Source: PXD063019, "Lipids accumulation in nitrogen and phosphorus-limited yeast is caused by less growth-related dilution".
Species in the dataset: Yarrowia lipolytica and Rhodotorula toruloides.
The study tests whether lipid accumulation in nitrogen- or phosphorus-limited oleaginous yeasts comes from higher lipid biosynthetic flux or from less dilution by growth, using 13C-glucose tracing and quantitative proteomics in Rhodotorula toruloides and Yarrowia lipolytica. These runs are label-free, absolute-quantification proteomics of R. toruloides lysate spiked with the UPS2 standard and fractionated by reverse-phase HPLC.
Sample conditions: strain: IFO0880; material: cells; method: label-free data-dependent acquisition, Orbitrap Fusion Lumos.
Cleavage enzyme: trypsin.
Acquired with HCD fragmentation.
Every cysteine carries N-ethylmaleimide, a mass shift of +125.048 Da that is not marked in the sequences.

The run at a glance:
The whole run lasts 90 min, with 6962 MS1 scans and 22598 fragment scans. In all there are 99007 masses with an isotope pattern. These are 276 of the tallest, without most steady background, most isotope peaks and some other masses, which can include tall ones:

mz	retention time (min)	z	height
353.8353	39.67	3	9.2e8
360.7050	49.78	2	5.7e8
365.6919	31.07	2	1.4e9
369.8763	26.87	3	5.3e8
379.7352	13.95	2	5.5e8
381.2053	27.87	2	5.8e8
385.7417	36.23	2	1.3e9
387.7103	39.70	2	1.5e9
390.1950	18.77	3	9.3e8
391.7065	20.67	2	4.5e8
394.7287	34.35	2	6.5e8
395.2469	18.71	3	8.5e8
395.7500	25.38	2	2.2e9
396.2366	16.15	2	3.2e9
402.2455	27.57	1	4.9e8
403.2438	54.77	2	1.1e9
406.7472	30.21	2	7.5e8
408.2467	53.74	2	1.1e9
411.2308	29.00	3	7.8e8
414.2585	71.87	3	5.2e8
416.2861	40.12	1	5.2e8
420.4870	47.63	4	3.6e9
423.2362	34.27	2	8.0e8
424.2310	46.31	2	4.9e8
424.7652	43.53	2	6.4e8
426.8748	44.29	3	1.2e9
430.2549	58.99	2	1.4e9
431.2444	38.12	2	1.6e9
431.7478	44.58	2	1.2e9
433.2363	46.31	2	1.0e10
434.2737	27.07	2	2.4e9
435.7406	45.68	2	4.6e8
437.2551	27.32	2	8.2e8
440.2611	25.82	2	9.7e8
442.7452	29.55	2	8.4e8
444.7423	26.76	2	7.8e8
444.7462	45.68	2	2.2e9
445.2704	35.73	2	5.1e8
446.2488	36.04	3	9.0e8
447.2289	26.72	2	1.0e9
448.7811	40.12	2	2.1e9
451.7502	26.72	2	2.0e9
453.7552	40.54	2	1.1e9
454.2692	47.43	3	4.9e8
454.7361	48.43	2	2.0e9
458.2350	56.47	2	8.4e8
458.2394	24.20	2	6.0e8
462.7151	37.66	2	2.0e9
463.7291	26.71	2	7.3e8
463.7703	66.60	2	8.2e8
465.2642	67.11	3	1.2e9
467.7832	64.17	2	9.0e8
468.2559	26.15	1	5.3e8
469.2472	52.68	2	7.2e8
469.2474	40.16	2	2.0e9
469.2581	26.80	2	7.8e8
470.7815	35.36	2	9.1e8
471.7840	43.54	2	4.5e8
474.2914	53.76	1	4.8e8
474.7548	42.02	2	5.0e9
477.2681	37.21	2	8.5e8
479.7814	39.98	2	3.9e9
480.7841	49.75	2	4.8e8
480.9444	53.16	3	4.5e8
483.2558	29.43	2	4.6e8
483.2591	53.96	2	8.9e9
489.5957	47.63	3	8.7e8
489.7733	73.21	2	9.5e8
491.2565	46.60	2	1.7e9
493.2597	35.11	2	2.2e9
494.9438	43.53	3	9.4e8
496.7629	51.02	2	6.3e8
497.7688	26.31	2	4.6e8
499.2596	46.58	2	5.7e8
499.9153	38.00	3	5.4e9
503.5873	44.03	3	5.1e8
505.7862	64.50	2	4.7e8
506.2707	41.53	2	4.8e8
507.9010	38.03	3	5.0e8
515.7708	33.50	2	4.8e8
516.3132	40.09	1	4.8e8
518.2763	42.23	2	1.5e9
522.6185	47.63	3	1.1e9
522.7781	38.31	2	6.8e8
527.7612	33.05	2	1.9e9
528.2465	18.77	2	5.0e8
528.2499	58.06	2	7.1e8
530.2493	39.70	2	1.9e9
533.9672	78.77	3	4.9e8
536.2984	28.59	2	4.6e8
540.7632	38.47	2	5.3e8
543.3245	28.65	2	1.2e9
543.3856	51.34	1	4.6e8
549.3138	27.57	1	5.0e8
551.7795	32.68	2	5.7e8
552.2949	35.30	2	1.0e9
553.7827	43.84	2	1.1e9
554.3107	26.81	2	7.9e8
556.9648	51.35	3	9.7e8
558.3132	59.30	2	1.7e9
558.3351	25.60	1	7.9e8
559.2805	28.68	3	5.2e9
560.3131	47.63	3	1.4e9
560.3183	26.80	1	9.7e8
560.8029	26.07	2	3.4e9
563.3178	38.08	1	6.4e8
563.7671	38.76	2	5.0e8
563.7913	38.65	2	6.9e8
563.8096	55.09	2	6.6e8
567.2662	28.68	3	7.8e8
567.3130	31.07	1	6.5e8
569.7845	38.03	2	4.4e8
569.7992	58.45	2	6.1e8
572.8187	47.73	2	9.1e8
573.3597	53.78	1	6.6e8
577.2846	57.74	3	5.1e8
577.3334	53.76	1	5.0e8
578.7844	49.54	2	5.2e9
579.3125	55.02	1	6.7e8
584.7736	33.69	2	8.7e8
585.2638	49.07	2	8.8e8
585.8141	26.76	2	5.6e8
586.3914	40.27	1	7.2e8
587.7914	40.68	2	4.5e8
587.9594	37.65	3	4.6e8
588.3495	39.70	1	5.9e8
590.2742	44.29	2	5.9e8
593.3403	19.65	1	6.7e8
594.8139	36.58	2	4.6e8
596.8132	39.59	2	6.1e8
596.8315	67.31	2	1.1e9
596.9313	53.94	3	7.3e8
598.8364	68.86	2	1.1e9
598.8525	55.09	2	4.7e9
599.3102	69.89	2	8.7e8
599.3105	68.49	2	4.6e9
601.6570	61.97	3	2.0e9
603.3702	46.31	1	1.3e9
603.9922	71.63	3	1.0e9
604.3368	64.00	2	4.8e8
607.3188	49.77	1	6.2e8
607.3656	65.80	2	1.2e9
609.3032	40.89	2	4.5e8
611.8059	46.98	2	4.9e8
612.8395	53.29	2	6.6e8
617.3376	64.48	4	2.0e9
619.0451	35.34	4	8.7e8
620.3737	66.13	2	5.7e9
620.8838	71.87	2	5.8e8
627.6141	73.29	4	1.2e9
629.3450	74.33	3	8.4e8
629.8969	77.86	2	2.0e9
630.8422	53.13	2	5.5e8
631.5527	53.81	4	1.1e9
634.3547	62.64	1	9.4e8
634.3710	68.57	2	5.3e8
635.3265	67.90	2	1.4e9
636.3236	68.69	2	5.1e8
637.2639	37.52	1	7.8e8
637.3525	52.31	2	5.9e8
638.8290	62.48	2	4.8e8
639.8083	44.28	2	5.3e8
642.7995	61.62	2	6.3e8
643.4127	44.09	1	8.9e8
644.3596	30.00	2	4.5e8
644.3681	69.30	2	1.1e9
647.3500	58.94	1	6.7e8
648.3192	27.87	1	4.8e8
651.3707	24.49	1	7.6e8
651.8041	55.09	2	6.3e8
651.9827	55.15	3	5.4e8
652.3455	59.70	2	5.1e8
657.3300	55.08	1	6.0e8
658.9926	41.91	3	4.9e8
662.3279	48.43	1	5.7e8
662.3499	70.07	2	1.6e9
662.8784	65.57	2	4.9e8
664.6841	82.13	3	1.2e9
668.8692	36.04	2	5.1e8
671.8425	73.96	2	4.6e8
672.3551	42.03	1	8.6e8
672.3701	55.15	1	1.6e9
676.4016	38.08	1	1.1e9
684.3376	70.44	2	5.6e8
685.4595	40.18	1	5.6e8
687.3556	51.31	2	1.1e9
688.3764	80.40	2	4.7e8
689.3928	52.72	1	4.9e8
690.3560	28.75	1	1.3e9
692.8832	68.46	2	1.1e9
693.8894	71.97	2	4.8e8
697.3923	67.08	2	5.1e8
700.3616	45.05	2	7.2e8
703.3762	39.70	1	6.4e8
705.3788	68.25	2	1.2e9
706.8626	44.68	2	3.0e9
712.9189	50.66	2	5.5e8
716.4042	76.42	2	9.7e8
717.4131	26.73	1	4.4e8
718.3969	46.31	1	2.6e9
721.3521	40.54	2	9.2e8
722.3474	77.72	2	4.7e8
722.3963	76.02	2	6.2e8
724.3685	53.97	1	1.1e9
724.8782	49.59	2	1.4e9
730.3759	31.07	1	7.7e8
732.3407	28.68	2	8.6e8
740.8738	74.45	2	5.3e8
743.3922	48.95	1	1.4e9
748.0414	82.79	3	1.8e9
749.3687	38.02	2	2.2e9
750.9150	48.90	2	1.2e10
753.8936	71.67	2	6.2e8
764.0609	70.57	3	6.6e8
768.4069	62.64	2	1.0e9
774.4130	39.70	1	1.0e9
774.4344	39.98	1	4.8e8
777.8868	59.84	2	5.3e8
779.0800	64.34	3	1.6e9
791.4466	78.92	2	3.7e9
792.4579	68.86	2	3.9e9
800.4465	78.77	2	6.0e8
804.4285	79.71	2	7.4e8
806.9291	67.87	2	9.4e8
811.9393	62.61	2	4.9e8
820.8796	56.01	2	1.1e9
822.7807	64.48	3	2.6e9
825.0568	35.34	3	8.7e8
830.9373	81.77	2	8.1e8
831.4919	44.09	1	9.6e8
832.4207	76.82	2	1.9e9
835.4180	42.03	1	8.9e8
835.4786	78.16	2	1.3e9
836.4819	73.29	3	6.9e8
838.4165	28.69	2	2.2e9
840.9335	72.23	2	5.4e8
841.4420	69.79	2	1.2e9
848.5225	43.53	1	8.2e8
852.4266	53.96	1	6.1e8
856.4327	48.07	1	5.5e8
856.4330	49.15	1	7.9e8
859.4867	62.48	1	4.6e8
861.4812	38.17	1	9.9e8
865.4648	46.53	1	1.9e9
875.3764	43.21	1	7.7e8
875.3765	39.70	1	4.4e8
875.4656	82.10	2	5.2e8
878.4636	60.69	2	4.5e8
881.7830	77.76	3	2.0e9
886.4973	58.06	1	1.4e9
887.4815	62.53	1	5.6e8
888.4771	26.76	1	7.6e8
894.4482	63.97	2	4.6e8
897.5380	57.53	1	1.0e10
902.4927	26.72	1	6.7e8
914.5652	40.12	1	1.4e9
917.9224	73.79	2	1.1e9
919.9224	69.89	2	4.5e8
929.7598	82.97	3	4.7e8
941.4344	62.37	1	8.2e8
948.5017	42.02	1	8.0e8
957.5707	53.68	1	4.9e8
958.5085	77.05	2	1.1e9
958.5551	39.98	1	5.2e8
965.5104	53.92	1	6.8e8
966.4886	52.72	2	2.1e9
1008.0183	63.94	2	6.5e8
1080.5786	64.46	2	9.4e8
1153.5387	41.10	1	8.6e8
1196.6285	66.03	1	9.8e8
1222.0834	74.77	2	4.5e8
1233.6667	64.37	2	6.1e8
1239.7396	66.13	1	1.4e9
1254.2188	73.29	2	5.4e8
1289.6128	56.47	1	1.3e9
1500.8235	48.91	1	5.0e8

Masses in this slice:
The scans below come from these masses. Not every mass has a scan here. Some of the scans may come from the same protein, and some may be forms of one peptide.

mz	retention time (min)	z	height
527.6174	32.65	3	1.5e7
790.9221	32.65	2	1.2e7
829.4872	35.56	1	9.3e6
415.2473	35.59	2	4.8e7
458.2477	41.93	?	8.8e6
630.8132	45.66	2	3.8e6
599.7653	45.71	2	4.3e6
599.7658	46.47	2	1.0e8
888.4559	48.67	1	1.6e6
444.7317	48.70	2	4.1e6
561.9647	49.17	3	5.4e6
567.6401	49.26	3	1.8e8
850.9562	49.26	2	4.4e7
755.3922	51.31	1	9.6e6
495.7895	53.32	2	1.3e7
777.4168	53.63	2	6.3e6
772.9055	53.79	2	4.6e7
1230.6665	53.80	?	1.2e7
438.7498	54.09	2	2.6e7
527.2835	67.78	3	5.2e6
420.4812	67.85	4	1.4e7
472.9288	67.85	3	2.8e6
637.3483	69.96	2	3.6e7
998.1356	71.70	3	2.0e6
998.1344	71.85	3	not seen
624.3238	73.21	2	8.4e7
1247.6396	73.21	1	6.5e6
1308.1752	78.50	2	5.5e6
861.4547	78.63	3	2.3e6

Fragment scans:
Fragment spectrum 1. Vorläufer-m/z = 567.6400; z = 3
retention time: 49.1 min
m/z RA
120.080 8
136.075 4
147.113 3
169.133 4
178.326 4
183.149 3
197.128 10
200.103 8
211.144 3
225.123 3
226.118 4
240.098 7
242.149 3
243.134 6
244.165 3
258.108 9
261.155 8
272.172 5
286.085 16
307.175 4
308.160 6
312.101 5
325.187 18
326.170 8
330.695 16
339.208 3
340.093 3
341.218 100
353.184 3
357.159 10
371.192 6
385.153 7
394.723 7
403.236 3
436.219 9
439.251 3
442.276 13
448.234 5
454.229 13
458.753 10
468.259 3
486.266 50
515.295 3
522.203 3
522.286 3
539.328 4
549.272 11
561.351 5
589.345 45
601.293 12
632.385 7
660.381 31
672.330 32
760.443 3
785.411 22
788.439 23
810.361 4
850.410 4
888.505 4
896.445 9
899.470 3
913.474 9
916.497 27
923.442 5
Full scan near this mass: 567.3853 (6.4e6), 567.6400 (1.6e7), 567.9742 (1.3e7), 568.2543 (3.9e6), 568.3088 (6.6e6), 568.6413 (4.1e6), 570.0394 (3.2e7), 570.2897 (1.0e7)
Hits:
1. RLTAFAQQLADPQNK (prob. 99%)
From: Glycoside hydrolase superfamily (AAT19DRAFT_9135, A0A2T0AJ65)
Peak labels: 486.266 (y4), 589.345 (b5), 672.330 (y6), 660.381 (b6), 916.497 (b8), 788.439 (b7), 785.411 (y7), 330.695 (b6++), 442.276 (b4), 601.293 (y5), 458.753 (b8++), 913.474 (y8), 896.445 (y8-NH3), 200.103 (int(AQ)), 120.080 (immonium F), 261.155 (y2), 394.723 (b7++), 632.385 (a6), 448.234 (y8-H2O++), 561.351 (a5), 226.118 (int(PQ)), 888.505 (a8), 468.259 (y4-H2O), 760.443 (a7), 147.113 (y1), 242.149 (int(QL)), 899.470 (b8-NH3), 515.295 (b9++)

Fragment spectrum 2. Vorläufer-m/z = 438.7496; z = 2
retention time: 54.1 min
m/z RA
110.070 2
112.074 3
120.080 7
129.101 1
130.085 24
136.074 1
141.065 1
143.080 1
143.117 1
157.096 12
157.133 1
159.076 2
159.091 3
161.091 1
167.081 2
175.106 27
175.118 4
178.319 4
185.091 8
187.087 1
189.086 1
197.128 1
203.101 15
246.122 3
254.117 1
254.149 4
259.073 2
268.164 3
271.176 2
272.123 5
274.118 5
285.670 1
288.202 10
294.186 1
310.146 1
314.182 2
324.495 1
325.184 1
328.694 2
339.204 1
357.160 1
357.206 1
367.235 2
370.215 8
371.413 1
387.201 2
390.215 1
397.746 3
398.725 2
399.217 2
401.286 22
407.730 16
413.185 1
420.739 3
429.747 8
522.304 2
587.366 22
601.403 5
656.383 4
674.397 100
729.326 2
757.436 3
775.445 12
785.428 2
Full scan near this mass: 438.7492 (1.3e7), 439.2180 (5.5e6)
Hits:
1. TTSWLLR (prob. 99%)
From: Cytochrome b-c1 complex subunit 2, mitochondrial (FGENESH: predicted gene_17.68, A0A0K3CP13)
Peak labels: 674.397 (y5), 175.106 (a2), 587.366 (y4), 401.286 (y3), 203.101 (b2), 775.445 (y6), 288.202 (y2), 185.091 (b2-H2O), 429.747 (prec-H2O++), 272.123 (b3-H2O), 274.118 (int(SW)), 175.118 (y1), 656.383 (y5-H2O), 757.436 (y6-H2O), 246.122 (int(SW-CO)), 159.091 (immonium W), 271.176 (y2-NH3), 328.694 (y5-H2O++), 387.201 (int(SWL)), 294.186 (y4++), 285.670 (y4-NH3++), 161.091 (int(TS-CO)), 189.086 (int(TS))

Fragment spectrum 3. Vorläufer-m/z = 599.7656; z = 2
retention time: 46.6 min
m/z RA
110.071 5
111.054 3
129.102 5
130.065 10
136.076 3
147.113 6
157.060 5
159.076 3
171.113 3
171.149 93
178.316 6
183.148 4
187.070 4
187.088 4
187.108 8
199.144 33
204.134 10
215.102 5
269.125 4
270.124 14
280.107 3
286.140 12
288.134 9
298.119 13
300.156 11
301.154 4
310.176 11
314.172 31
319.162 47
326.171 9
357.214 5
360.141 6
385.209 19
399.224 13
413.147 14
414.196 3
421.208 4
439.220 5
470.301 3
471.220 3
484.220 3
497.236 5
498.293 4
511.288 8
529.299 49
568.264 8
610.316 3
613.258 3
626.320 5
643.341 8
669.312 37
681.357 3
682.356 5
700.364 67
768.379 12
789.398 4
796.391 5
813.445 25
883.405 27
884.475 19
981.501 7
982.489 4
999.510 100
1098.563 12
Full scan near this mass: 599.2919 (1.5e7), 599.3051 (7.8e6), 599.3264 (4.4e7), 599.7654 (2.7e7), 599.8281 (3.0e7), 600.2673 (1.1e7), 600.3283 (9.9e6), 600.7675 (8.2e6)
Hits:
1. EWDVTEEYK (prob. 99%)
From: Glycoside hydrolase superfamily (AAT19DRAFT_9135, A0A2T0AJ65)
Peak labels: 669.312 (y5), 883.405 (y7), 413.147 (b3-H2O), 298.119 (b2-H2O), 768.379 (y6), 310.176 (y2), 288.134 (a2), 568.264 (y4), 147.113 (y1), 129.102 (y1-H2O), 439.220 (y3), 421.208 (y3-H2O), 136.076 (immonium Y), 613.258 (b5-H2O)

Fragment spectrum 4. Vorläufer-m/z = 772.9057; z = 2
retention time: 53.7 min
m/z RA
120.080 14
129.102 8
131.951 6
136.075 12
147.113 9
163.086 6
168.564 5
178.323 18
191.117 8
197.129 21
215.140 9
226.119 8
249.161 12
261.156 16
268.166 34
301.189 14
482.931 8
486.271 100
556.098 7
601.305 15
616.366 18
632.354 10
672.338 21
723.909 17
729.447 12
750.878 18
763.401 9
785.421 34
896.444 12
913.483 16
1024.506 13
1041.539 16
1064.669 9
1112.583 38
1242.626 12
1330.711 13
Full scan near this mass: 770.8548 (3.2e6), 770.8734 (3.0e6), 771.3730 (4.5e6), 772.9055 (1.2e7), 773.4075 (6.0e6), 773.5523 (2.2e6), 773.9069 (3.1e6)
Compared with scan 1, the neutral mass is about 156.10 Da lighter. Recurring here: that scan's y1, y2, y4, y5, y6, y7 and y8.
Hits:
1. LTAFAQQLADPQNK (prob. 99%)
From: Glycoside hydrolase superfamily (AAT19DRAFT_9135, A0A2T0AJ65)
Peak labels: 486.271 (y4), 1112.583 (y10), 268.166 (b3-H2O), 785.421 (y7), 197.129 (b2-H2O), 672.338 (y6), 1041.539 (y9), 913.483 (y8), 261.156 (y2), 601.305 (y5), 120.080 (immonium F), 1024.506 (y9-NH3), 1330.711 (y12), 896.444 (y8-NH3), 1242.626 (y11-NH3), 632.354 (b6), 215.140 (b2), 147.113 (y1), 226.119 (int(PQ)), 129.102 (y1-H2O)

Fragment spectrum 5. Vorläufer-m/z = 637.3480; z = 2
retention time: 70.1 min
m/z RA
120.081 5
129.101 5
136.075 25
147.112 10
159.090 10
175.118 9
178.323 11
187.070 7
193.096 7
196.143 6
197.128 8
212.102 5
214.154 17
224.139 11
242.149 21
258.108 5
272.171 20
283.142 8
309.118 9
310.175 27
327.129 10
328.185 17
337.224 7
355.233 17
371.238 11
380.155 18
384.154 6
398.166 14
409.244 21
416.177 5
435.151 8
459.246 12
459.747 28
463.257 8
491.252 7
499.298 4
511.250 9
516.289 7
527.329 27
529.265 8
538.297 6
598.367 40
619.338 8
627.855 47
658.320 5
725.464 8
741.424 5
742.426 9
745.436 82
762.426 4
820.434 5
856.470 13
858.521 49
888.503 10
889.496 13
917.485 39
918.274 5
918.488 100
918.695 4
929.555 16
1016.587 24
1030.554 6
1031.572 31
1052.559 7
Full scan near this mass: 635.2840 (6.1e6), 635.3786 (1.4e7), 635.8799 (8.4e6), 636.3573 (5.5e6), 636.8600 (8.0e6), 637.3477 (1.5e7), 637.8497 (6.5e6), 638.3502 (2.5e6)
Hits:
1. EGASALFAGVVPR (prob. 99%)
From: S-adenosylmethionine transporter (FGENESH: predicted gene_2.113, A0A0K3C895)
Peak labels: 745.436 (y7), 858.521 (y8), 598.367 (y6), 527.329 (y5), 1016.587 (y10), 272.171 (y2), 929.555 (y9), 398.166 (b5-H2O), 371.238 (y3), 327.129 (b4-H2O), 511.250 (b6-H2O), 175.118 (y1), 529.265 (b6), 187.070 (b2), 658.320 (b7-H2O), 120.081 (immonium F), 416.177 (b5), 258.108 (b3)

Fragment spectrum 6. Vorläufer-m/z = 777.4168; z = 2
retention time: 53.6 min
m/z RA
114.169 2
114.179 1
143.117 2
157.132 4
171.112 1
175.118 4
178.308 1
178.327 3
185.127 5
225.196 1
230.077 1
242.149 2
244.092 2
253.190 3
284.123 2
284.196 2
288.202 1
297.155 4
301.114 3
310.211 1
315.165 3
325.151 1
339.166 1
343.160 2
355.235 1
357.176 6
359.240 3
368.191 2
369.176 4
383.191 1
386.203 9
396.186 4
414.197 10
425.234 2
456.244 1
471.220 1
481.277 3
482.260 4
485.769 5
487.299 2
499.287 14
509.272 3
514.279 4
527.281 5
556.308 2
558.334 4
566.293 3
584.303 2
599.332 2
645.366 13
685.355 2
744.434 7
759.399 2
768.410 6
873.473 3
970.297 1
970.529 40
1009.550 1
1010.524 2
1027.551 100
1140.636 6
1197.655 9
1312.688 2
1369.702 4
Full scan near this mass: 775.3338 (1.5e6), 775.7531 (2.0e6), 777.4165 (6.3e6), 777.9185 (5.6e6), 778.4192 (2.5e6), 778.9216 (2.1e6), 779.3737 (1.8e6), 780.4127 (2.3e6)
Hits:
1. LAGDGIGPEVSAQAIR (prob. 99%)
From: 3-isopropylmalate dehydrogenase (FGENESH: predicted gene_5.120, A0A0K3CAD4)
Peak labels: 1027.551 (y10), 970.529 (y9), 499.287 (a6), 645.366 (y6), 414.197 (b5), 1197.655 (y12), 386.203 (a5), 744.434 (y7), 1140.636 (y11), 768.410 (prec-H2O++), 357.176 (b4), 527.281 (b6), 185.127 (b2), 485.769 (y9++), 175.118 (y1), 1369.702 (y14), 514.279 (y10++), 558.334 (y5), 396.186 (b5-H2O), 157.132 (a2), 301.114 (int(AGDG)), 566.293 (b7-H2O), 359.240 (y3), 509.272 (b6-H2O), 873.473 (y8), 343.160 (int(GDGI)), 584.303 (b7), 242.149 (b3), 556.308 (a7), 143.117 (int(GI-CO)), 685.355 (y14++), 487.299 (y4), 1312.688 (y13), 244.092 (int(AGD)), 1010.524 (y10-NH3), 284.123 (int(GPE)), 599.332 (y12++), 288.202 (y2), 171.112 (int(GI)), 230.077 (int(GDG)), 383.191 (int(GPEV)), 339.166 (b4-H2O)

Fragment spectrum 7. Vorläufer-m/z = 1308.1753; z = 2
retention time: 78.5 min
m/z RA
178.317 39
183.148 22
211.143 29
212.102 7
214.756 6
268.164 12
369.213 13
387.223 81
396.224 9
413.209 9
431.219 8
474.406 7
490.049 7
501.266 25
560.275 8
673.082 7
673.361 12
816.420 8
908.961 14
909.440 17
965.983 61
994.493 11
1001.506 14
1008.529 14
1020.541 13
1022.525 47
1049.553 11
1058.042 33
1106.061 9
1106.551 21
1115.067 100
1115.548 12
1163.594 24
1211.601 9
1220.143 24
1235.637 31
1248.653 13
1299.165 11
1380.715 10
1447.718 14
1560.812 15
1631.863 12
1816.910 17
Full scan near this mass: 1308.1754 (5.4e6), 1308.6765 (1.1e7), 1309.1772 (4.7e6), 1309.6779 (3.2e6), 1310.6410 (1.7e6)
Hits:
1. IPGLYEPIHGSAPDIAGQNIANPIGT (prob. 99%)
From: 3-isopropylmalate dehydrogenase (FGENESH: predicted gene_5.120, A0A0K3CAD4)
Peak labels: 1115.067 (b22++), 387.223 (y4), 965.983 (b19++), 1022.525 (b20++), 1058.042 (b21++), 1235.637 (b12), 211.143 (b2), 501.266 (y5), 1163.594 (b23++), 1220.143 (b24++), 183.148 (a2), 1106.551 (b22-NH3++), 1816.910 (b18), 1560.812 (b15), 1447.718 (b14), 908.961 (b18++), 369.213 (y4-H2O), 1020.541 (b9), 1248.653 (b25++), 1631.863 (b16), 268.164 (b3), 673.361 (b6), 1299.165 (prec-H2O++), 1049.553 (b21-NH3++), 1380.715 (y14), 396.224 (int(IANP)), 1211.601 (b24-NH3++), 1106.061 (b22-H2O++), 816.420 (b16++), 212.102 (int(NP))

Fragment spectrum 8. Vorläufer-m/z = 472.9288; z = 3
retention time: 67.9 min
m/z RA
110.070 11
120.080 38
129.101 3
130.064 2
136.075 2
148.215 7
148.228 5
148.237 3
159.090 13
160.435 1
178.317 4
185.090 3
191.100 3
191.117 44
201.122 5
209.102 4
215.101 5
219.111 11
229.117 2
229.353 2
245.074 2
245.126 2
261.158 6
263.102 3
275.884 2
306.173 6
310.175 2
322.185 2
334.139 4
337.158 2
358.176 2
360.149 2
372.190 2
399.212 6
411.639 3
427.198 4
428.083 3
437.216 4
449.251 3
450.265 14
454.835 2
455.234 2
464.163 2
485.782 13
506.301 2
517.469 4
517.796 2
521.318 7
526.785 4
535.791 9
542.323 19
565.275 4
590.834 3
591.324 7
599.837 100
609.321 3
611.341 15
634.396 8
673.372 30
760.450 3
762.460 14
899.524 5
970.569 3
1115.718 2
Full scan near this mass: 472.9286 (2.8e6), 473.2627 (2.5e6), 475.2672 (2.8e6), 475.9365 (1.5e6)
Hits:
1. AFDLAHQLAFRK (prob. 99%)
From: Cytochrome b-c1 complex subunit 2, mitochondrial (FGENESH: predicted gene_17.68, A0A0K3CP13)
Peak labels: 599.837 (y10++), 191.117 (a2), 120.080 (immonium F), 673.372 (y11++), 542.323 (y9++), 762.460 (y6), 450.265 (y7++), 485.782 (y8++), 219.111 (b2), 110.070 (immonium H), 634.396 (y5), 521.318 (y4), 591.324 (y10-NH3++), 201.122 (int(DL-CO)), 899.524 (y7), 334.139 (b3), 209.102 (int(AH)), 437.216 (int(DLAH)), 449.251 (y11+++), 263.102 (int(FD)), 590.834 (y10-H2O++), 970.569 (y8), 129.101 (y1-H2O), 229.117 (int(DL)), 322.185 (int(LAH))

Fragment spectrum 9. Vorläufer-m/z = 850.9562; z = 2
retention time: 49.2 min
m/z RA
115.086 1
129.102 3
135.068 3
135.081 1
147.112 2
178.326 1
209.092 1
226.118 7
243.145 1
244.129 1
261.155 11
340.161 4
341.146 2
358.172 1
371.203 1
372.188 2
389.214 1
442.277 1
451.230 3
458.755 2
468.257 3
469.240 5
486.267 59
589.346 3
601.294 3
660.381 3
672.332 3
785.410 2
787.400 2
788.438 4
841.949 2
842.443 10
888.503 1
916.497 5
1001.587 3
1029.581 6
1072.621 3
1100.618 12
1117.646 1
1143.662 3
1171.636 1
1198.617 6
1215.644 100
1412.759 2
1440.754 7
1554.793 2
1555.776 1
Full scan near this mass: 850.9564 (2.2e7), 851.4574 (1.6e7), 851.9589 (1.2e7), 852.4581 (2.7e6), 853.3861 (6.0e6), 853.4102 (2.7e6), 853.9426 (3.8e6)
The same neutral mass as scan 1, at another charge and at about the same time. The peaks in common include that scan's b8, b8++, y1, y2, y4, y5, y6 and y7.
Hits:
1. RLTAFAQQLADPQNK (prob. 99%)
From: Glycoside hydrolase superfamily (AAT19DRAFT_9135, A0A2T0AJ65)
Peak labels: 1215.644 (b11), 486.267 (y4), 1100.618 (b10), 261.155 (y2), 842.443 (prec-NH3++), 226.118 (int(PQ)), 1440.754 (b13), 1029.581 (b9), 1198.617 (b11-NH3), 916.497 (b8), 469.240 (y4-NH3), 788.438 (b7), 340.161 (int(PQN)), 601.294 (y5), 129.102 (y1-H2O), 660.381 (b6), 1072.621 (a10), 672.332 (y6), 589.346 (b5), 1001.587 (a9), 468.257 (y4-H2O), 341.146 (int(DPQ)), 841.949 (prec-H2O++), 785.410 (y7), 1554.793 (b14), 458.755 (b8++), 1412.759 (a13), 372.188 (y3-NH3), 147.112 (y1), 888.503 (a8), 389.214 (y3), 442.277 (b4), 244.129 (y2-NH3), 243.145 (y2-H2O), 371.203 (y3-H2O)

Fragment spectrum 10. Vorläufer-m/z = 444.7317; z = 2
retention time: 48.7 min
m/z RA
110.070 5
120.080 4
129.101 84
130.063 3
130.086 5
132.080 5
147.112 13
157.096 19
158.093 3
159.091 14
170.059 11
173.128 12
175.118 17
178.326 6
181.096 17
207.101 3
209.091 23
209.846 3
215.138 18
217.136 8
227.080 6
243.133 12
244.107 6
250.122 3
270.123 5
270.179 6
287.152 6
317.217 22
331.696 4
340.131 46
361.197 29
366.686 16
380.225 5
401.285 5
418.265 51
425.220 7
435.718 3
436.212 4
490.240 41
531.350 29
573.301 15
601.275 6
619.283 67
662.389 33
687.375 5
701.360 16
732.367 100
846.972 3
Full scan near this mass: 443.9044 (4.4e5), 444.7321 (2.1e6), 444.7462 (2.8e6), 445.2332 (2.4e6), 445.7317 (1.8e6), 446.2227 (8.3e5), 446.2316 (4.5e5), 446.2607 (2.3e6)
Hits:
1. GVLEEWR (prob. 98%)
From: Cytochrome b-c1 complex subunit 2, mitochondrial (FGENESH: predicted gene_17.68, A0A0K3CP13)
Peak labels: 732.367 (y5), 129.101 (a2), 619.283 (y4), 490.240 (y3), 361.197 (y2), 157.096 (b2), 215.138 (int(LE-CO)), 175.118 (y1), 366.686 (y5++), 159.091 (immonium W), 243.133 (int(LE)), 601.275 (y4-H2O), 270.179 (b3), 436.212 (prec-NH3++), 158.093 (y1-NH3)

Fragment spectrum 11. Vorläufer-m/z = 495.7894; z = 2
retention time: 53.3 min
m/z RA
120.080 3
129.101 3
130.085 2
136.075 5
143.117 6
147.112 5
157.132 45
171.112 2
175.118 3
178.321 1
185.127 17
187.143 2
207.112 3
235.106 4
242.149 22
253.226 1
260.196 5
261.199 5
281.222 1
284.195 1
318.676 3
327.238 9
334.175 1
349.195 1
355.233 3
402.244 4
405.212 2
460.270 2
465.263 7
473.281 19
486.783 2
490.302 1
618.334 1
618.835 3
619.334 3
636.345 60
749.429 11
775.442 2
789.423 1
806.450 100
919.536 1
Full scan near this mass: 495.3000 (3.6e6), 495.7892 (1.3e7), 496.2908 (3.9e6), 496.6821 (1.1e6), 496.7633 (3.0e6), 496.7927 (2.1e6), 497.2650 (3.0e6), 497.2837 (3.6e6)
Hits:
1. ALGLYANIR (prob. 99%)
From: 3-isopropylmalate dehydrogenase (FGENESH: predicted gene_5.120, A0A0K3CAD4)
Peak labels: 806.450 (y7), 636.345 (y5), 157.132 (a2), 242.149 (b3), 473.281 (y4), 185.127 (b2), 749.429 (y6), 327.238 (a4), 143.117 (int(LG-CO)), 136.075 (immonium Y), 235.106 (int(YA)), 402.244 (y3), 175.118 (y1), 207.112 (int(YA-CO)), 355.233 (b4), 318.676 (y5++), 171.112 (int(LG)), 486.783 (prec-H2O++), 405.212 (int(GLYA)), 460.270 (y8++), 334.175 (int(GLY)), 919.536 (y8), 284.195 (int(LGL)), 789.423 (y7-NH3)

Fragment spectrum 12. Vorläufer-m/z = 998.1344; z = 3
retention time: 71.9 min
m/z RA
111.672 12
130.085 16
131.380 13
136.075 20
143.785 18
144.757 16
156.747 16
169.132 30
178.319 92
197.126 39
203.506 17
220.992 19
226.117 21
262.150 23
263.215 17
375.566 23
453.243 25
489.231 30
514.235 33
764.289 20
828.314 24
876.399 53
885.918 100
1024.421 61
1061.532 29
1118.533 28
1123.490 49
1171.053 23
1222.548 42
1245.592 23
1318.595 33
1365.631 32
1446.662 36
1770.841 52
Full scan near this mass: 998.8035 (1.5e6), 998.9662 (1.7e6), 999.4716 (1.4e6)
Hits:
1. PVYEYNEEVVPQVQAEYEQAIHDSR (prob. 90%)
From: Cytochrome b-c1 complex subunit 2, mitochondrial (FGENESH: predicted gene_17.68, A0A0K3CP13)
Peak labels: 885.918 (y15++), 1024.421 (b8), 1770.841 (y15), 1123.490 (b9), 1222.548 (b10), 197.126 (b2), 1446.662 (y12), 1318.595 (y11), 514.235 (y4), 489.231 (b4), 169.132 (a2), 1118.533 (y9), 453.243 (int(PQVQ)), 1171.053 (y20++), 262.150 (y2), 226.117 (int(PQ)), 136.075 (immonium Y)

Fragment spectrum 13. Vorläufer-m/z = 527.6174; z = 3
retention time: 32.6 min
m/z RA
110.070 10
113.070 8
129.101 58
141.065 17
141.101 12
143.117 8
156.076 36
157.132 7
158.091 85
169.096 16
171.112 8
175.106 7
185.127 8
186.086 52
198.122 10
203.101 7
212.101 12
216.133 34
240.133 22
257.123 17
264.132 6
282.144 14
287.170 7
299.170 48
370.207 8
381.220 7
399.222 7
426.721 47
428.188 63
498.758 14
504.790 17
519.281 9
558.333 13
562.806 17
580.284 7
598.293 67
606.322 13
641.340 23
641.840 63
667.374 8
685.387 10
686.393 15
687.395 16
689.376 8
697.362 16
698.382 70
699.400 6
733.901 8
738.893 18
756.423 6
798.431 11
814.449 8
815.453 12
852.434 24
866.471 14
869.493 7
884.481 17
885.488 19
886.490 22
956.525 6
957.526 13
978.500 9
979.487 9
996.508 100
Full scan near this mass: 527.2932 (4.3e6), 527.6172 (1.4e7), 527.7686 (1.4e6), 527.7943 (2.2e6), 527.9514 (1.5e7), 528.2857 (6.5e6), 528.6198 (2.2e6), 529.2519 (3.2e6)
Hits:
1. NALASKPTTVAVGNTH (prob. 99%)
From: Cytochrome b-c1 complex subunit 2, mitochondrial (FGENESH: predicted gene_17.68, A0A0K3CP13)
Peak labels: 996.508 (y10), 158.091 (a2), 698.382 (y14++), 598.293 (y6), 428.188 (y4), 641.840 (y13++), 186.086 (b2), 299.170 (b3), 156.076 (y1), 216.133 (int(SK)), 885.488 (b9 isotope), 257.123 (y2), 562.806 (y11++), 884.481 (b9), 697.362 (y7), 498.758 (y10++), 282.144 (b3-NH3), 866.471 (b9-H2O), 606.322 (y12++), 198.122 (int(SK-H2O)), 110.070 (immonium H), 519.281 (b11-NH3++), 978.500 (y10-H2O), 979.487 (y10-NH3), 171.112 (int(VA)), 185.127 (int(AL)), 733.901 (y15++), 143.117 (int(VA-CO)), 370.207 (b4), 689.376 (y14-H2O++), 157.132 (int(AL-CO)), 287.170 (int(ASK)), 580.284 (y6-H2O), 203.101 (int(TT)), 175.106 (int(TT-CO)), 399.222 (int(PTTV)), 264.132 (y5++)

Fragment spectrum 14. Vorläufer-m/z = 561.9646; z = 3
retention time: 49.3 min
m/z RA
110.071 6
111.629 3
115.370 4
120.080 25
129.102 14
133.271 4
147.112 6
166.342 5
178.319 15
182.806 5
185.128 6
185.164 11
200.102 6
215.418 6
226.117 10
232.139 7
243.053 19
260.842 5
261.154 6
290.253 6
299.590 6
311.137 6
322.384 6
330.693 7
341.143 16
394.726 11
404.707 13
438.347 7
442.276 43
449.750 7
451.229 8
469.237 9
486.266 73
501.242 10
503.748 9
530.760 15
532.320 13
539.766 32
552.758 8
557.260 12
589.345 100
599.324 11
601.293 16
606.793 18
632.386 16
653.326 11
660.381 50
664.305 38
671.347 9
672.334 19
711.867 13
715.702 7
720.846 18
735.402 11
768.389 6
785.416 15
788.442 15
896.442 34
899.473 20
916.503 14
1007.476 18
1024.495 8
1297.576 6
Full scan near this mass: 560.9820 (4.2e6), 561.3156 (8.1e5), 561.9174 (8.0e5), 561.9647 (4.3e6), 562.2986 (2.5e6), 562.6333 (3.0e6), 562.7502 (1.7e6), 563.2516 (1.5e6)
Relative to scan 9, the neutral mass is about 17.03 Da lighter. Recurring here: scan 9's b6, b7, y1, y2, y4, y5, y6 and y7. Moved by the same mass: that scan's b8 to 899.473.
Hits:
1. RLTAFAQQ[Ammonia-loss]LADPQNK (prob. 70%)
From: Glycoside hydrolase superfamily (AAT19DRAFT_9135, A0A2T0AJ65), if the peptide is right
Peak labels: 589.345 (b5), 486.266 (y4), 660.381 (b6), 442.276 (b4), 896.442 (y8), 539.766 (y10-NH3++), 120.080 (immonium F), 899.473 (b8), 672.334 (y6), 1007.476 (y9-NH3), 632.386 (a6), 341.143 (int(DPQ)), 601.293 (y5), 788.442 (b7), 785.416 (y7), 129.102 (y1-H2O), 394.726 (b7++), 226.117 (int(PQ)), 503.748 (y9-H2O++), 469.237 (y4-NH3), 1024.495 (y9), 330.693 (b6++), 147.112 (y1), 261.154 (y2), 311.137 (int(AQQ[Ammonia-loss])), 185.128 (int(LA)), 768.389 (y7-NH3), 200.102 (int(AQ))

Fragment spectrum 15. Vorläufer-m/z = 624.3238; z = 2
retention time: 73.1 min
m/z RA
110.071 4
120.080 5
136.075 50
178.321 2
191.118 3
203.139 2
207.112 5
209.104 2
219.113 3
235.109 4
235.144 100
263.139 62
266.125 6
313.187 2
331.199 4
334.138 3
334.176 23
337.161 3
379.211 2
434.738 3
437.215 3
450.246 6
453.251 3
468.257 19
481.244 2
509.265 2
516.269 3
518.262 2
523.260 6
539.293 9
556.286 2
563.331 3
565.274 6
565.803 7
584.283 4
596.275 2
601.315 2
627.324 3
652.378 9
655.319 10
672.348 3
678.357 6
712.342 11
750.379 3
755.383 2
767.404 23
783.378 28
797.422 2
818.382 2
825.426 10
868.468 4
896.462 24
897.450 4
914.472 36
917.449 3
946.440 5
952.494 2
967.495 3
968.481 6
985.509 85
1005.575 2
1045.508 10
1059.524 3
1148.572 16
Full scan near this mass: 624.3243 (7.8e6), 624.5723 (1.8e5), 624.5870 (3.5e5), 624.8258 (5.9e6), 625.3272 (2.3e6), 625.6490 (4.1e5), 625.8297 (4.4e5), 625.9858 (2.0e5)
Hits:
1. VYAFDLAHQLA (prob. 99%)
From: Cytochrome b-c1 complex subunit 2, mitochondrial (FGENESH: predicted gene_17.68, A0A0K3CP13)
Peak labels: 235.144 (a2), 985.509 (y9), 263.139 (b2), 136.075 (immonium Y), 914.472 (y8), 896.462 (y8-H2O), 334.176 (b3), 767.404 (y7), 468.257 (y4), 1148.572 (y10), 1045.508 (b9), 539.293 (y5), 652.378 (y6), 450.246 (y4-H2O), 968.481 (y9-NH3), 523.260 (b9++), 266.125 (int(HQ)), 120.080 (immonium F), 207.112 (int(YA-CO)), 897.450 (y8-NH3), 235.109 (int(YA)), 110.071 (immonium H), 331.199 (y3), 191.118 (int(AF-CO)), 337.161 (int(AHQ)), 437.215 (int(DLAH)), 967.495 (y9-H2O), 917.449 (b8), 453.251 (a4), 750.379 (y7-NH3), 219.113 (int(AF)), 334.138 (int(AFD)), 203.139 (y2), 313.187 (y3-H2O), 379.211 (int(HQL)), 209.104 (int(AH)), 481.244 (b4), 596.275 (b5)

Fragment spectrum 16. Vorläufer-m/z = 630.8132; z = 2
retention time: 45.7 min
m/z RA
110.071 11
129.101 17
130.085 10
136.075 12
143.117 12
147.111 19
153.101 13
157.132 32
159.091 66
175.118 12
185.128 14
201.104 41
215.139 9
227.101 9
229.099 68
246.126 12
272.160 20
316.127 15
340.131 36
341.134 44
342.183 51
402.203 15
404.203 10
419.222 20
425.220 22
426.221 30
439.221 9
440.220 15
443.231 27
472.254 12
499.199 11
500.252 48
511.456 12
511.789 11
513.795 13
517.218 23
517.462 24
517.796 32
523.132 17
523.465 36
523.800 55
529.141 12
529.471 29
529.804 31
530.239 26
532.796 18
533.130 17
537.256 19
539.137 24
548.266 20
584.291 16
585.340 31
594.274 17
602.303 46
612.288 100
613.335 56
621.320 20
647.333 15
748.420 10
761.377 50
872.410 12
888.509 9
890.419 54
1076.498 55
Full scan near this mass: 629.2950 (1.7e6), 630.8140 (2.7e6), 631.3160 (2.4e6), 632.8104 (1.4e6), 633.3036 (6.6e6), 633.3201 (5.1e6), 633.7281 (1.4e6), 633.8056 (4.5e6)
Hits:
1. ALWENVEGSQK (prob. 99%)
From: Cytochrome b-c1 complex subunit 2, mitochondrial (FGENESH: predicted gene_17.68, A0A0K3CP13)
Peak labels: 159.091 (immonium W), 1076.498 (y9), 890.419 (y8), 761.377 (y7), 500.252 (b4), 157.132 (a2), 530.239 (y9-NH3++), 548.266 (y5), 419.222 (y4), 147.111 (y1), 129.101 (y1-H2O), 402.203 (y4-NH3), 647.333 (y6), 185.128 (b2), 472.254 (a4), 872.410 (y8-H2O), 130.085 (y1-NH3)

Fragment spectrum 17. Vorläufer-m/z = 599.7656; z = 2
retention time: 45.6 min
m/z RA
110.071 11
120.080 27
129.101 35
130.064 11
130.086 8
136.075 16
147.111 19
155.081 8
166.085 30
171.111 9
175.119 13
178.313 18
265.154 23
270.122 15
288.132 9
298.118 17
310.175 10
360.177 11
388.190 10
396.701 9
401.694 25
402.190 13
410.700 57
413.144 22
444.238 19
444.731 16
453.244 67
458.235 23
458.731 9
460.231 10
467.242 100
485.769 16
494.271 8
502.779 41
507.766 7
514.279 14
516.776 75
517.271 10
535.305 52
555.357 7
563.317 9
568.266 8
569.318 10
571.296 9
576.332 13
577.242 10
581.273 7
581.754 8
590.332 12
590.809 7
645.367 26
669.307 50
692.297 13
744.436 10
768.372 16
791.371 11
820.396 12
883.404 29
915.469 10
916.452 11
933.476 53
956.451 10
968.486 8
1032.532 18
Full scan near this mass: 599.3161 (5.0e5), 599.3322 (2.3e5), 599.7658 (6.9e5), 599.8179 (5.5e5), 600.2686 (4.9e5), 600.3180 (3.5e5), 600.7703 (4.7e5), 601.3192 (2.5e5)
The same precursor as scan 3. The peaks in common include scan 3's y1, y2, y4, y5, y6 and y7.
Hits:
1. EWDVTEEYK (prob. 99%)
From: Glycoside hydrolase superfamily (AAT19DRAFT_9135, A0A2T0AJ65)
Peak labels: 669.307 (y5), 129.101 (y1-H2O), 883.404 (y7), 413.144 (b3-H2O), 147.111 (y1), 298.118 (b2-H2O), 768.372 (y6), 136.075 (immonium Y), 310.175 (y2), 288.132 (a2), 568.266 (y4), 130.086 (y1-NH3)

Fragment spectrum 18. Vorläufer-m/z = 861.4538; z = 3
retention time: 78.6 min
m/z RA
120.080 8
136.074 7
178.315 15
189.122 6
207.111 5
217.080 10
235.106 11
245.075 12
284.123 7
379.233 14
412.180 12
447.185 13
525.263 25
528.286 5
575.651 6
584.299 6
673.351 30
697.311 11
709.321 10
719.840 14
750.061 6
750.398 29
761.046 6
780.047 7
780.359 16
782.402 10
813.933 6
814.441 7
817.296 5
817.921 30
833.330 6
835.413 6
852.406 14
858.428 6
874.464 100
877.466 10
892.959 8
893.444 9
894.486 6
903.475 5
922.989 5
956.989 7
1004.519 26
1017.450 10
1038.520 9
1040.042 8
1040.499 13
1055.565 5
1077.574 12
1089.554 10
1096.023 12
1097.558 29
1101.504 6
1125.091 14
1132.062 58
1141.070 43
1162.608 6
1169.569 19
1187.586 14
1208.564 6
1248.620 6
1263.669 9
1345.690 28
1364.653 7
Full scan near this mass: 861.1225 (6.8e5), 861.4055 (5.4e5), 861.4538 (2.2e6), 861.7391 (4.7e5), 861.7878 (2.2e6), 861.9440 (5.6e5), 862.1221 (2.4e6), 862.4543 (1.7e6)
Hits:
1. N[Deamidated]ALASKPTTVAVGNTHALPYADSLGL (prob. 75%)
From: a variant or close relative of Cytochrome b-c1 complex subunit 2, mitochondrial (FGENESH: predicted gene_17.68, A0A0K3CP13), if the peptide is right
Peak labels: 874.464 (b18++), 1132.062 (b23-H2O++), 1141.070 (b23++), 817.921 (b17++), 1097.558 (b22++), 1004.519 (b20++), 447.185 (int(PYAD)), 782.402 (b16++), 1040.042 (b21++), 136.074 (immonium Y), 835.413 (y8), 189.122 (y2), 1055.565 (b11), 922.989 (b19++), 528.286 (b11++)

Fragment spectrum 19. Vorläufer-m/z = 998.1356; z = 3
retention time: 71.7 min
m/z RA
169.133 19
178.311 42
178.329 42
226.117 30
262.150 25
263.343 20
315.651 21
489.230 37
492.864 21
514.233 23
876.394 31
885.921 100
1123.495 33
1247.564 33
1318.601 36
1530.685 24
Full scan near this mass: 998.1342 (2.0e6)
Same precursor as scan 12 and at about the same time. Shared peaks include scan 12's b4, b9, y2, y4, y11 and y15++.
Hits:
1. PVYEYNEEVVPQVQAEYEQAIHDSR (prob. 90%)
From: Cytochrome b-c1 complex subunit 2, mitochondrial (FGENESH: predicted gene_17.68, A0A0K3CP13)
Peak labels: 885.921 (y15++), 489.230 (b4), 1318.601 (y11), 1123.495 (b9), 1247.564 (y10), 226.117 (int(PQ)), 262.150 (y2), 514.233 (y4), 169.133 (a2)

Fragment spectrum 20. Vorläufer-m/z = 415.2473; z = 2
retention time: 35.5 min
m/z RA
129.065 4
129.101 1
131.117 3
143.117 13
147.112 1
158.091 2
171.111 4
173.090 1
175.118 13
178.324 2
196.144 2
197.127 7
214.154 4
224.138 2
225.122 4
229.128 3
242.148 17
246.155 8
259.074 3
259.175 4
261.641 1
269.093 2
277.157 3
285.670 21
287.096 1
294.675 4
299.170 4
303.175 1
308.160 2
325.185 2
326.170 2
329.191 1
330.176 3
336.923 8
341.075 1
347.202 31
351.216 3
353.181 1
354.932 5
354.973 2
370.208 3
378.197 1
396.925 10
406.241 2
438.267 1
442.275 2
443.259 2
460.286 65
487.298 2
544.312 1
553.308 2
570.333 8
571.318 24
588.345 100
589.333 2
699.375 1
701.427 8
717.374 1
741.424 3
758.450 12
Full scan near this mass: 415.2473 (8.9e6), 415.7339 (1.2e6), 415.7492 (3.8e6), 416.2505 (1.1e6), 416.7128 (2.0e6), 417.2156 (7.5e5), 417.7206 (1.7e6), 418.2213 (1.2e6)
Hits:
1. AGIQLTAR (prob. 99%)
From: Glycoside hydrolase superfamily (AAT19DRAFT_9135, A0A2T0AJ65)
Peak labels: 588.345 (y5), 460.286 (y4), 347.202 (y3), 571.318 (y5-NH3), 285.670 (y5-H2O++), 242.148 (b3), 175.118 (y1), 143.117 (int(GI-CO)), 758.450 (y7), 570.333 (y5-H2O), 246.155 (y2), 701.427 (y6), 294.675 (y5++), 214.154 (a3), 299.170 (int(GIQ)), 129.065 (b2), 171.111 (int(GI)), 370.208 (b4), 351.216 (y6++), 229.128 (y2-NH3), 330.176 (y3-NH3), 741.424 (y7-NH3), 442.275 (y4-H2O), 224.138 (b3-H2O), 158.091 (y1-NH3), 406.241 (prec-H2O++), 443.259 (y4-NH3), 173.090 (int(TA)), 329.191 (y3-H2O), 353.181 (b4-NH3)

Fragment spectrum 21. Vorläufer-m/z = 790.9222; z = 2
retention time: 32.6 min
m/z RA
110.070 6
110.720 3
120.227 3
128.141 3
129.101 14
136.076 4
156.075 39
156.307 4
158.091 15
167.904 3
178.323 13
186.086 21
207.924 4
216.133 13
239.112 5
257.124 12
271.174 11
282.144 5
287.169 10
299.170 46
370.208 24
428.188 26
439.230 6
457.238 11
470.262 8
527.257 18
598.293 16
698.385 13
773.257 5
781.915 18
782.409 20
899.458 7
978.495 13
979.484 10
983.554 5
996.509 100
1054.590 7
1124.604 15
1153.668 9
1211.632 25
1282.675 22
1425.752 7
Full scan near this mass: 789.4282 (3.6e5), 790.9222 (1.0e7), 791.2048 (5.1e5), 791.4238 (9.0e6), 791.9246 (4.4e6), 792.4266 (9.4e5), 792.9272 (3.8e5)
Same neutral mass as scan 13, in a different charge state and at about the same time. Shared peaks include that scan's b3, b4, y1, y2, y4, y6, y10 and y14++.
Hits:
1. NALASKPTTVAVGNTH (prob. 99%)
From: Cytochrome b-c1 complex subunit 2, mitochondrial (FGENESH: predicted gene_17.68, A0A0K3CP13)
Peak labels: 996.509 (y10), 299.170 (b3), 156.075 (y1), 428.188 (y4), 1211.632 (y12), 370.208 (b4), 1282.675 (y13), 186.086 (b2), 782.409 (prec-NH3++), 527.257 (y5), 781.915 (prec-H2O++), 598.293 (y6), 1124.604 (y11), 158.091 (a2), 978.495 (y10-H2O), 216.133 (int(SK)), 698.385 (y14++), 257.124 (y2), 271.174 (a3), 457.238 (b5), 979.484 (y10-NH3), 287.169 (int(ASK)), 1153.668 (b12), 470.262 (int(PTTVA)), 899.458 (y9), 1054.590 (b11), 1425.752 (b15), 439.230 (b5-H2O), 110.070 (immonium H), 282.144 (b3-NH3), 239.112 (y2-H2O), 983.554 (b10)

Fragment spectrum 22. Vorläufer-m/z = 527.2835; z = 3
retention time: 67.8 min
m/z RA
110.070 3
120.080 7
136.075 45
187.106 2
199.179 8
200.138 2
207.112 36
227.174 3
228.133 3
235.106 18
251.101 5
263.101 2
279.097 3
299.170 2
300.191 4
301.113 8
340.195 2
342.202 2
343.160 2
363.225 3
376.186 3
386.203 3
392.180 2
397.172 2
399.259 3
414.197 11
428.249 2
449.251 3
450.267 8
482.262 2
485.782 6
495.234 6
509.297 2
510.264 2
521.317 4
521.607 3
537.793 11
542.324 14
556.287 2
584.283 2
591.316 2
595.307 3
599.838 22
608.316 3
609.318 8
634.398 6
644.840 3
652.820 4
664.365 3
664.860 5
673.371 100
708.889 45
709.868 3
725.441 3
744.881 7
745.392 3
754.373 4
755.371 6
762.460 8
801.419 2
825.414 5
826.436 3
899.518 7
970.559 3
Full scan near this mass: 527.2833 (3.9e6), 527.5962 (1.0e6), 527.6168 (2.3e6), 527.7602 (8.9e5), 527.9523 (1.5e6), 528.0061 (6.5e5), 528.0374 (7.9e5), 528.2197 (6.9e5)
Relative to scan 8, the neutral mass is about 163.06 Da heavier. The peaks in common include that scan's y7, y7++, y8, y8++, y9++, y10++, y11++ and y11+++.
Hits:
1. YAFDLAHQLAFRK (prob. 99%)
From: Cytochrome b-c1 complex subunit 2, mitochondrial (FGENESH: predicted gene_17.68, A0A0K3CP13)
Peak labels: 673.371 (y11++), 708.889 (y12++), 136.075 (immonium Y), 207.112 (a2), 599.838 (y10++), 235.106 (b2), 542.324 (y9++), 762.460 (y6), 450.267 (y7++), 120.080 (immonium F), 899.518 (y7), 634.398 (y5), 485.782 (y8++), 664.860 (y11-NH3++), 521.317 (y4), 970.559 (y8), 521.607 (prec-NH3+++), 449.251 (y11+++), 110.070 (immonium H), 664.365 (y11-H2O++), 376.186 (int(FDL)), 263.101 (int(FD))

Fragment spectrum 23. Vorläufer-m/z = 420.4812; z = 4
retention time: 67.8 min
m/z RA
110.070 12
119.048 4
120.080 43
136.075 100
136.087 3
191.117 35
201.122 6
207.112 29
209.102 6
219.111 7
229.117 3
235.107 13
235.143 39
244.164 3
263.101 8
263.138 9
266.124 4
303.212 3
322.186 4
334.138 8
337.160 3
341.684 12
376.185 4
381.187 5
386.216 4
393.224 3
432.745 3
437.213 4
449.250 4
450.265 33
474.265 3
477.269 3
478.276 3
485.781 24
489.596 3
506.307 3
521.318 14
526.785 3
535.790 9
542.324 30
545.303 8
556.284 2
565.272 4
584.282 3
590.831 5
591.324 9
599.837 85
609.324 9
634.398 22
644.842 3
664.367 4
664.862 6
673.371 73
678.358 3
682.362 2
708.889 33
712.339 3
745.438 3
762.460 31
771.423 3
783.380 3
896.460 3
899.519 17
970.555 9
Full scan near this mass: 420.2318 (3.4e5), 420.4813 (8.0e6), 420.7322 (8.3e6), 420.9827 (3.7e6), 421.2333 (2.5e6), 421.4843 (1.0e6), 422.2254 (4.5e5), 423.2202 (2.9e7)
Against scan 22, the neutral mass is about 99.07 Da heavier. The peaks in common include scan 22's y7++, y8, y8++, y9++, y10++, y11++, y11+++ and y12++.
Hits:
1. VYAFDLAHQLAFRK (prob. 99%)
From: Cytochrome b-c1 complex subunit 2, mitochondrial (FGENESH: predicted gene_17.68, A0A0K3CP13)
Peak labels: 136.075 (immonium Y), 599.837 (y10++), 673.371 (y11++), 120.080 (immonium F), 235.143 (a2), 191.117 (int(AF-CO)), 708.889 (y12++), 450.265 (y7++), 762.460 (y6), 542.324 (y9++), 207.112 (int(YA-CO)), 485.781 (y8++), 634.398 (y5), 899.519 (y7), 521.318 (y4), 235.107 (int(YA)), 110.070 (immonium H), 263.138 (b2), 970.555 (y8), 591.324 (y10-NH3++), 334.138 (int(AFD)), 263.101 (int(FD)), 219.111 (int(AF)), 209.102 (int(AH)), 201.122 (int(DL-CO)), 664.862 (y11-NH3++), 590.831 (y10-H2O++), 437.213 (int(DLAH)), 664.367 (y11-H2O++), 266.124 (int(HQ)), 449.250 (y11+++), 322.186 (int(LAH)), 376.185 (int(FDL)), 229.117 (int(DL)), 745.438 (y6-NH3), 337.160 (int(AHQ)), 303.212 (y2), 477.269 (y8-NH3++)

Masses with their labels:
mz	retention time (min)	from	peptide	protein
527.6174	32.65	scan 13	NALASKPTTVAVGNTH	Cytochrome b-c1 complex subunit 2, mitochondrial (A0A0K3CP13)
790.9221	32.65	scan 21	NALASKPTTVAVGNTH	Cytochrome b-c1 complex subunit 2, mitochondrial (A0A0K3CP13)
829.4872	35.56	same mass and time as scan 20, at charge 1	AGIQLTAR	Glycoside hydrolase superfamily (A0A2T0AJ65)
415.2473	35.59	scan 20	AGIQLTAR	Glycoside hydrolase superfamily (A0A2T0AJ65)
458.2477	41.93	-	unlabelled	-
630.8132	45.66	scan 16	ALWENVEGSQK	Cytochrome b-c1 complex subunit 2, mitochondrial (A0A0K3CP13)
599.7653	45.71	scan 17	EWDVTEEYK	Glycoside hydrolase superfamily (A0A2T0AJ65)
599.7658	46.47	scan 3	EWDVTEEYK	Glycoside hydrolase superfamily (A0A2T0AJ65)
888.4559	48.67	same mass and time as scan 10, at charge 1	GVLEEWR	Cytochrome b-c1 complex subunit 2, mitochondrial (A0A0K3CP13)
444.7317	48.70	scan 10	GVLEEWR	Cytochrome b-c1 complex subunit 2, mitochondrial (A0A0K3CP13)
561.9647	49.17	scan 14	RLTAFAQQ[Ammonia-loss]LADPQNK (uncertain)	Glycoside hydrolase superfamily (A0A2T0AJ65), if the peptide is right
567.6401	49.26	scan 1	RLTAFAQQLADPQNK	Glycoside hydrolase superfamily (A0A2T0AJ65)
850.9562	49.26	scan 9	RLTAFAQQLADPQNK	Glycoside hydrolase superfamily (A0A2T0AJ65)
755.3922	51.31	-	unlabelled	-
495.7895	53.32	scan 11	ALGLYANIR	3-isopropylmalate dehydrogenase (A0A0K3CAD4)
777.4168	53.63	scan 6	LAGDGIGPEVSAQAIR	3-isopropylmalate dehydrogenase (A0A0K3CAD4)
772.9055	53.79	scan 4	LTAFAQQLADPQNK	Glycoside hydrolase superfamily (A0A2T0AJ65)
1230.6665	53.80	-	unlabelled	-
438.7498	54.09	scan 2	TTSWLLR	Cytochrome b-c1 complex subunit 2, mitochondrial (A0A0K3CP13)
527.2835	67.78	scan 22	YAFDLAHQLAFRK	Cytochrome b-c1 complex subunit 2, mitochondrial (A0A0K3CP13)
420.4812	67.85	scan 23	VYAFDLAHQLAFRK	Cytochrome b-c1 complex subunit 2, mitochondrial (A0A0K3CP13)
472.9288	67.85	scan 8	AFDLAHQLAFRK	Cytochrome b-c1 complex subunit 2, mitochondrial (A0A0K3CP13)
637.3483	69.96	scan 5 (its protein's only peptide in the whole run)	EGASALFAGVVPR	S-adenosylmethionine transporter (A0A0K3C895) (rests on one peptide)
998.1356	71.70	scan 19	PVYEYNEEVVPQVQAEYEQAIHDSR	Cytochrome b-c1 complex subunit 2, mitochondrial (A0A0K3CP13)
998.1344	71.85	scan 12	PVYEYNEEVVPQVQAEYEQAIHDSR	Cytochrome b-c1 complex subunit 2, mitochondrial (A0A0K3CP13)
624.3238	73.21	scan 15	VYAFDLAHQLA	Cytochrome b-c1 complex subunit 2, mitochondrial (A0A0K3CP13)
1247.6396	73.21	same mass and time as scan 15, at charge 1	VYAFDLAHQLA	Cytochrome b-c1 complex subunit 2, mitochondrial (A0A0K3CP13)
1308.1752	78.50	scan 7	IPGLYEPIHGSAPDIAGQNIANPIGT	3-isopropylmalate dehydrogenase (A0A0K3CAD4)
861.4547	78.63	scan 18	N[Deamidated]ALASKPTTVAVGNTHALPYADSLGL (uncertain)	a variant or close relative of Cytochrome b-c1 complex subunit 2, mitochondrial (A0A0K3CP13), if the peptide is right

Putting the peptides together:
- Scans 1, 3, 4, 9, 17 and 20: 4 peptides of Glycoside hydrolase superfamily (AAT19DRAFT_9135, A0A2T0AJ65). These scans cover residues 325-339, 400-408 and 437-444 of its 589 residues. Scan 14 may belong here too.
- Scans 2, 8, 10, 12, 13, 15, 16, 19, 21, 22 and 23: 9 peptides of Cytochrome b-c1 complex subunit 2, mitochondrial (FGENESH: predicted gene_17.68, A0A0K3CP13). These scans cover residues 135-173, 411-426, 638-644, 687-697 and 947-953 of its 1176 residues. Scan 18 may belong here too.
- Scans 6, 7 and 11: 3 peptides of 3-isopropylmalate dehydrogenase (FGENESH: predicted gene_5.120, A0A0K3CAD4). These scans cover residues 8-23, 97-105 and 285-310 of its 378 residues.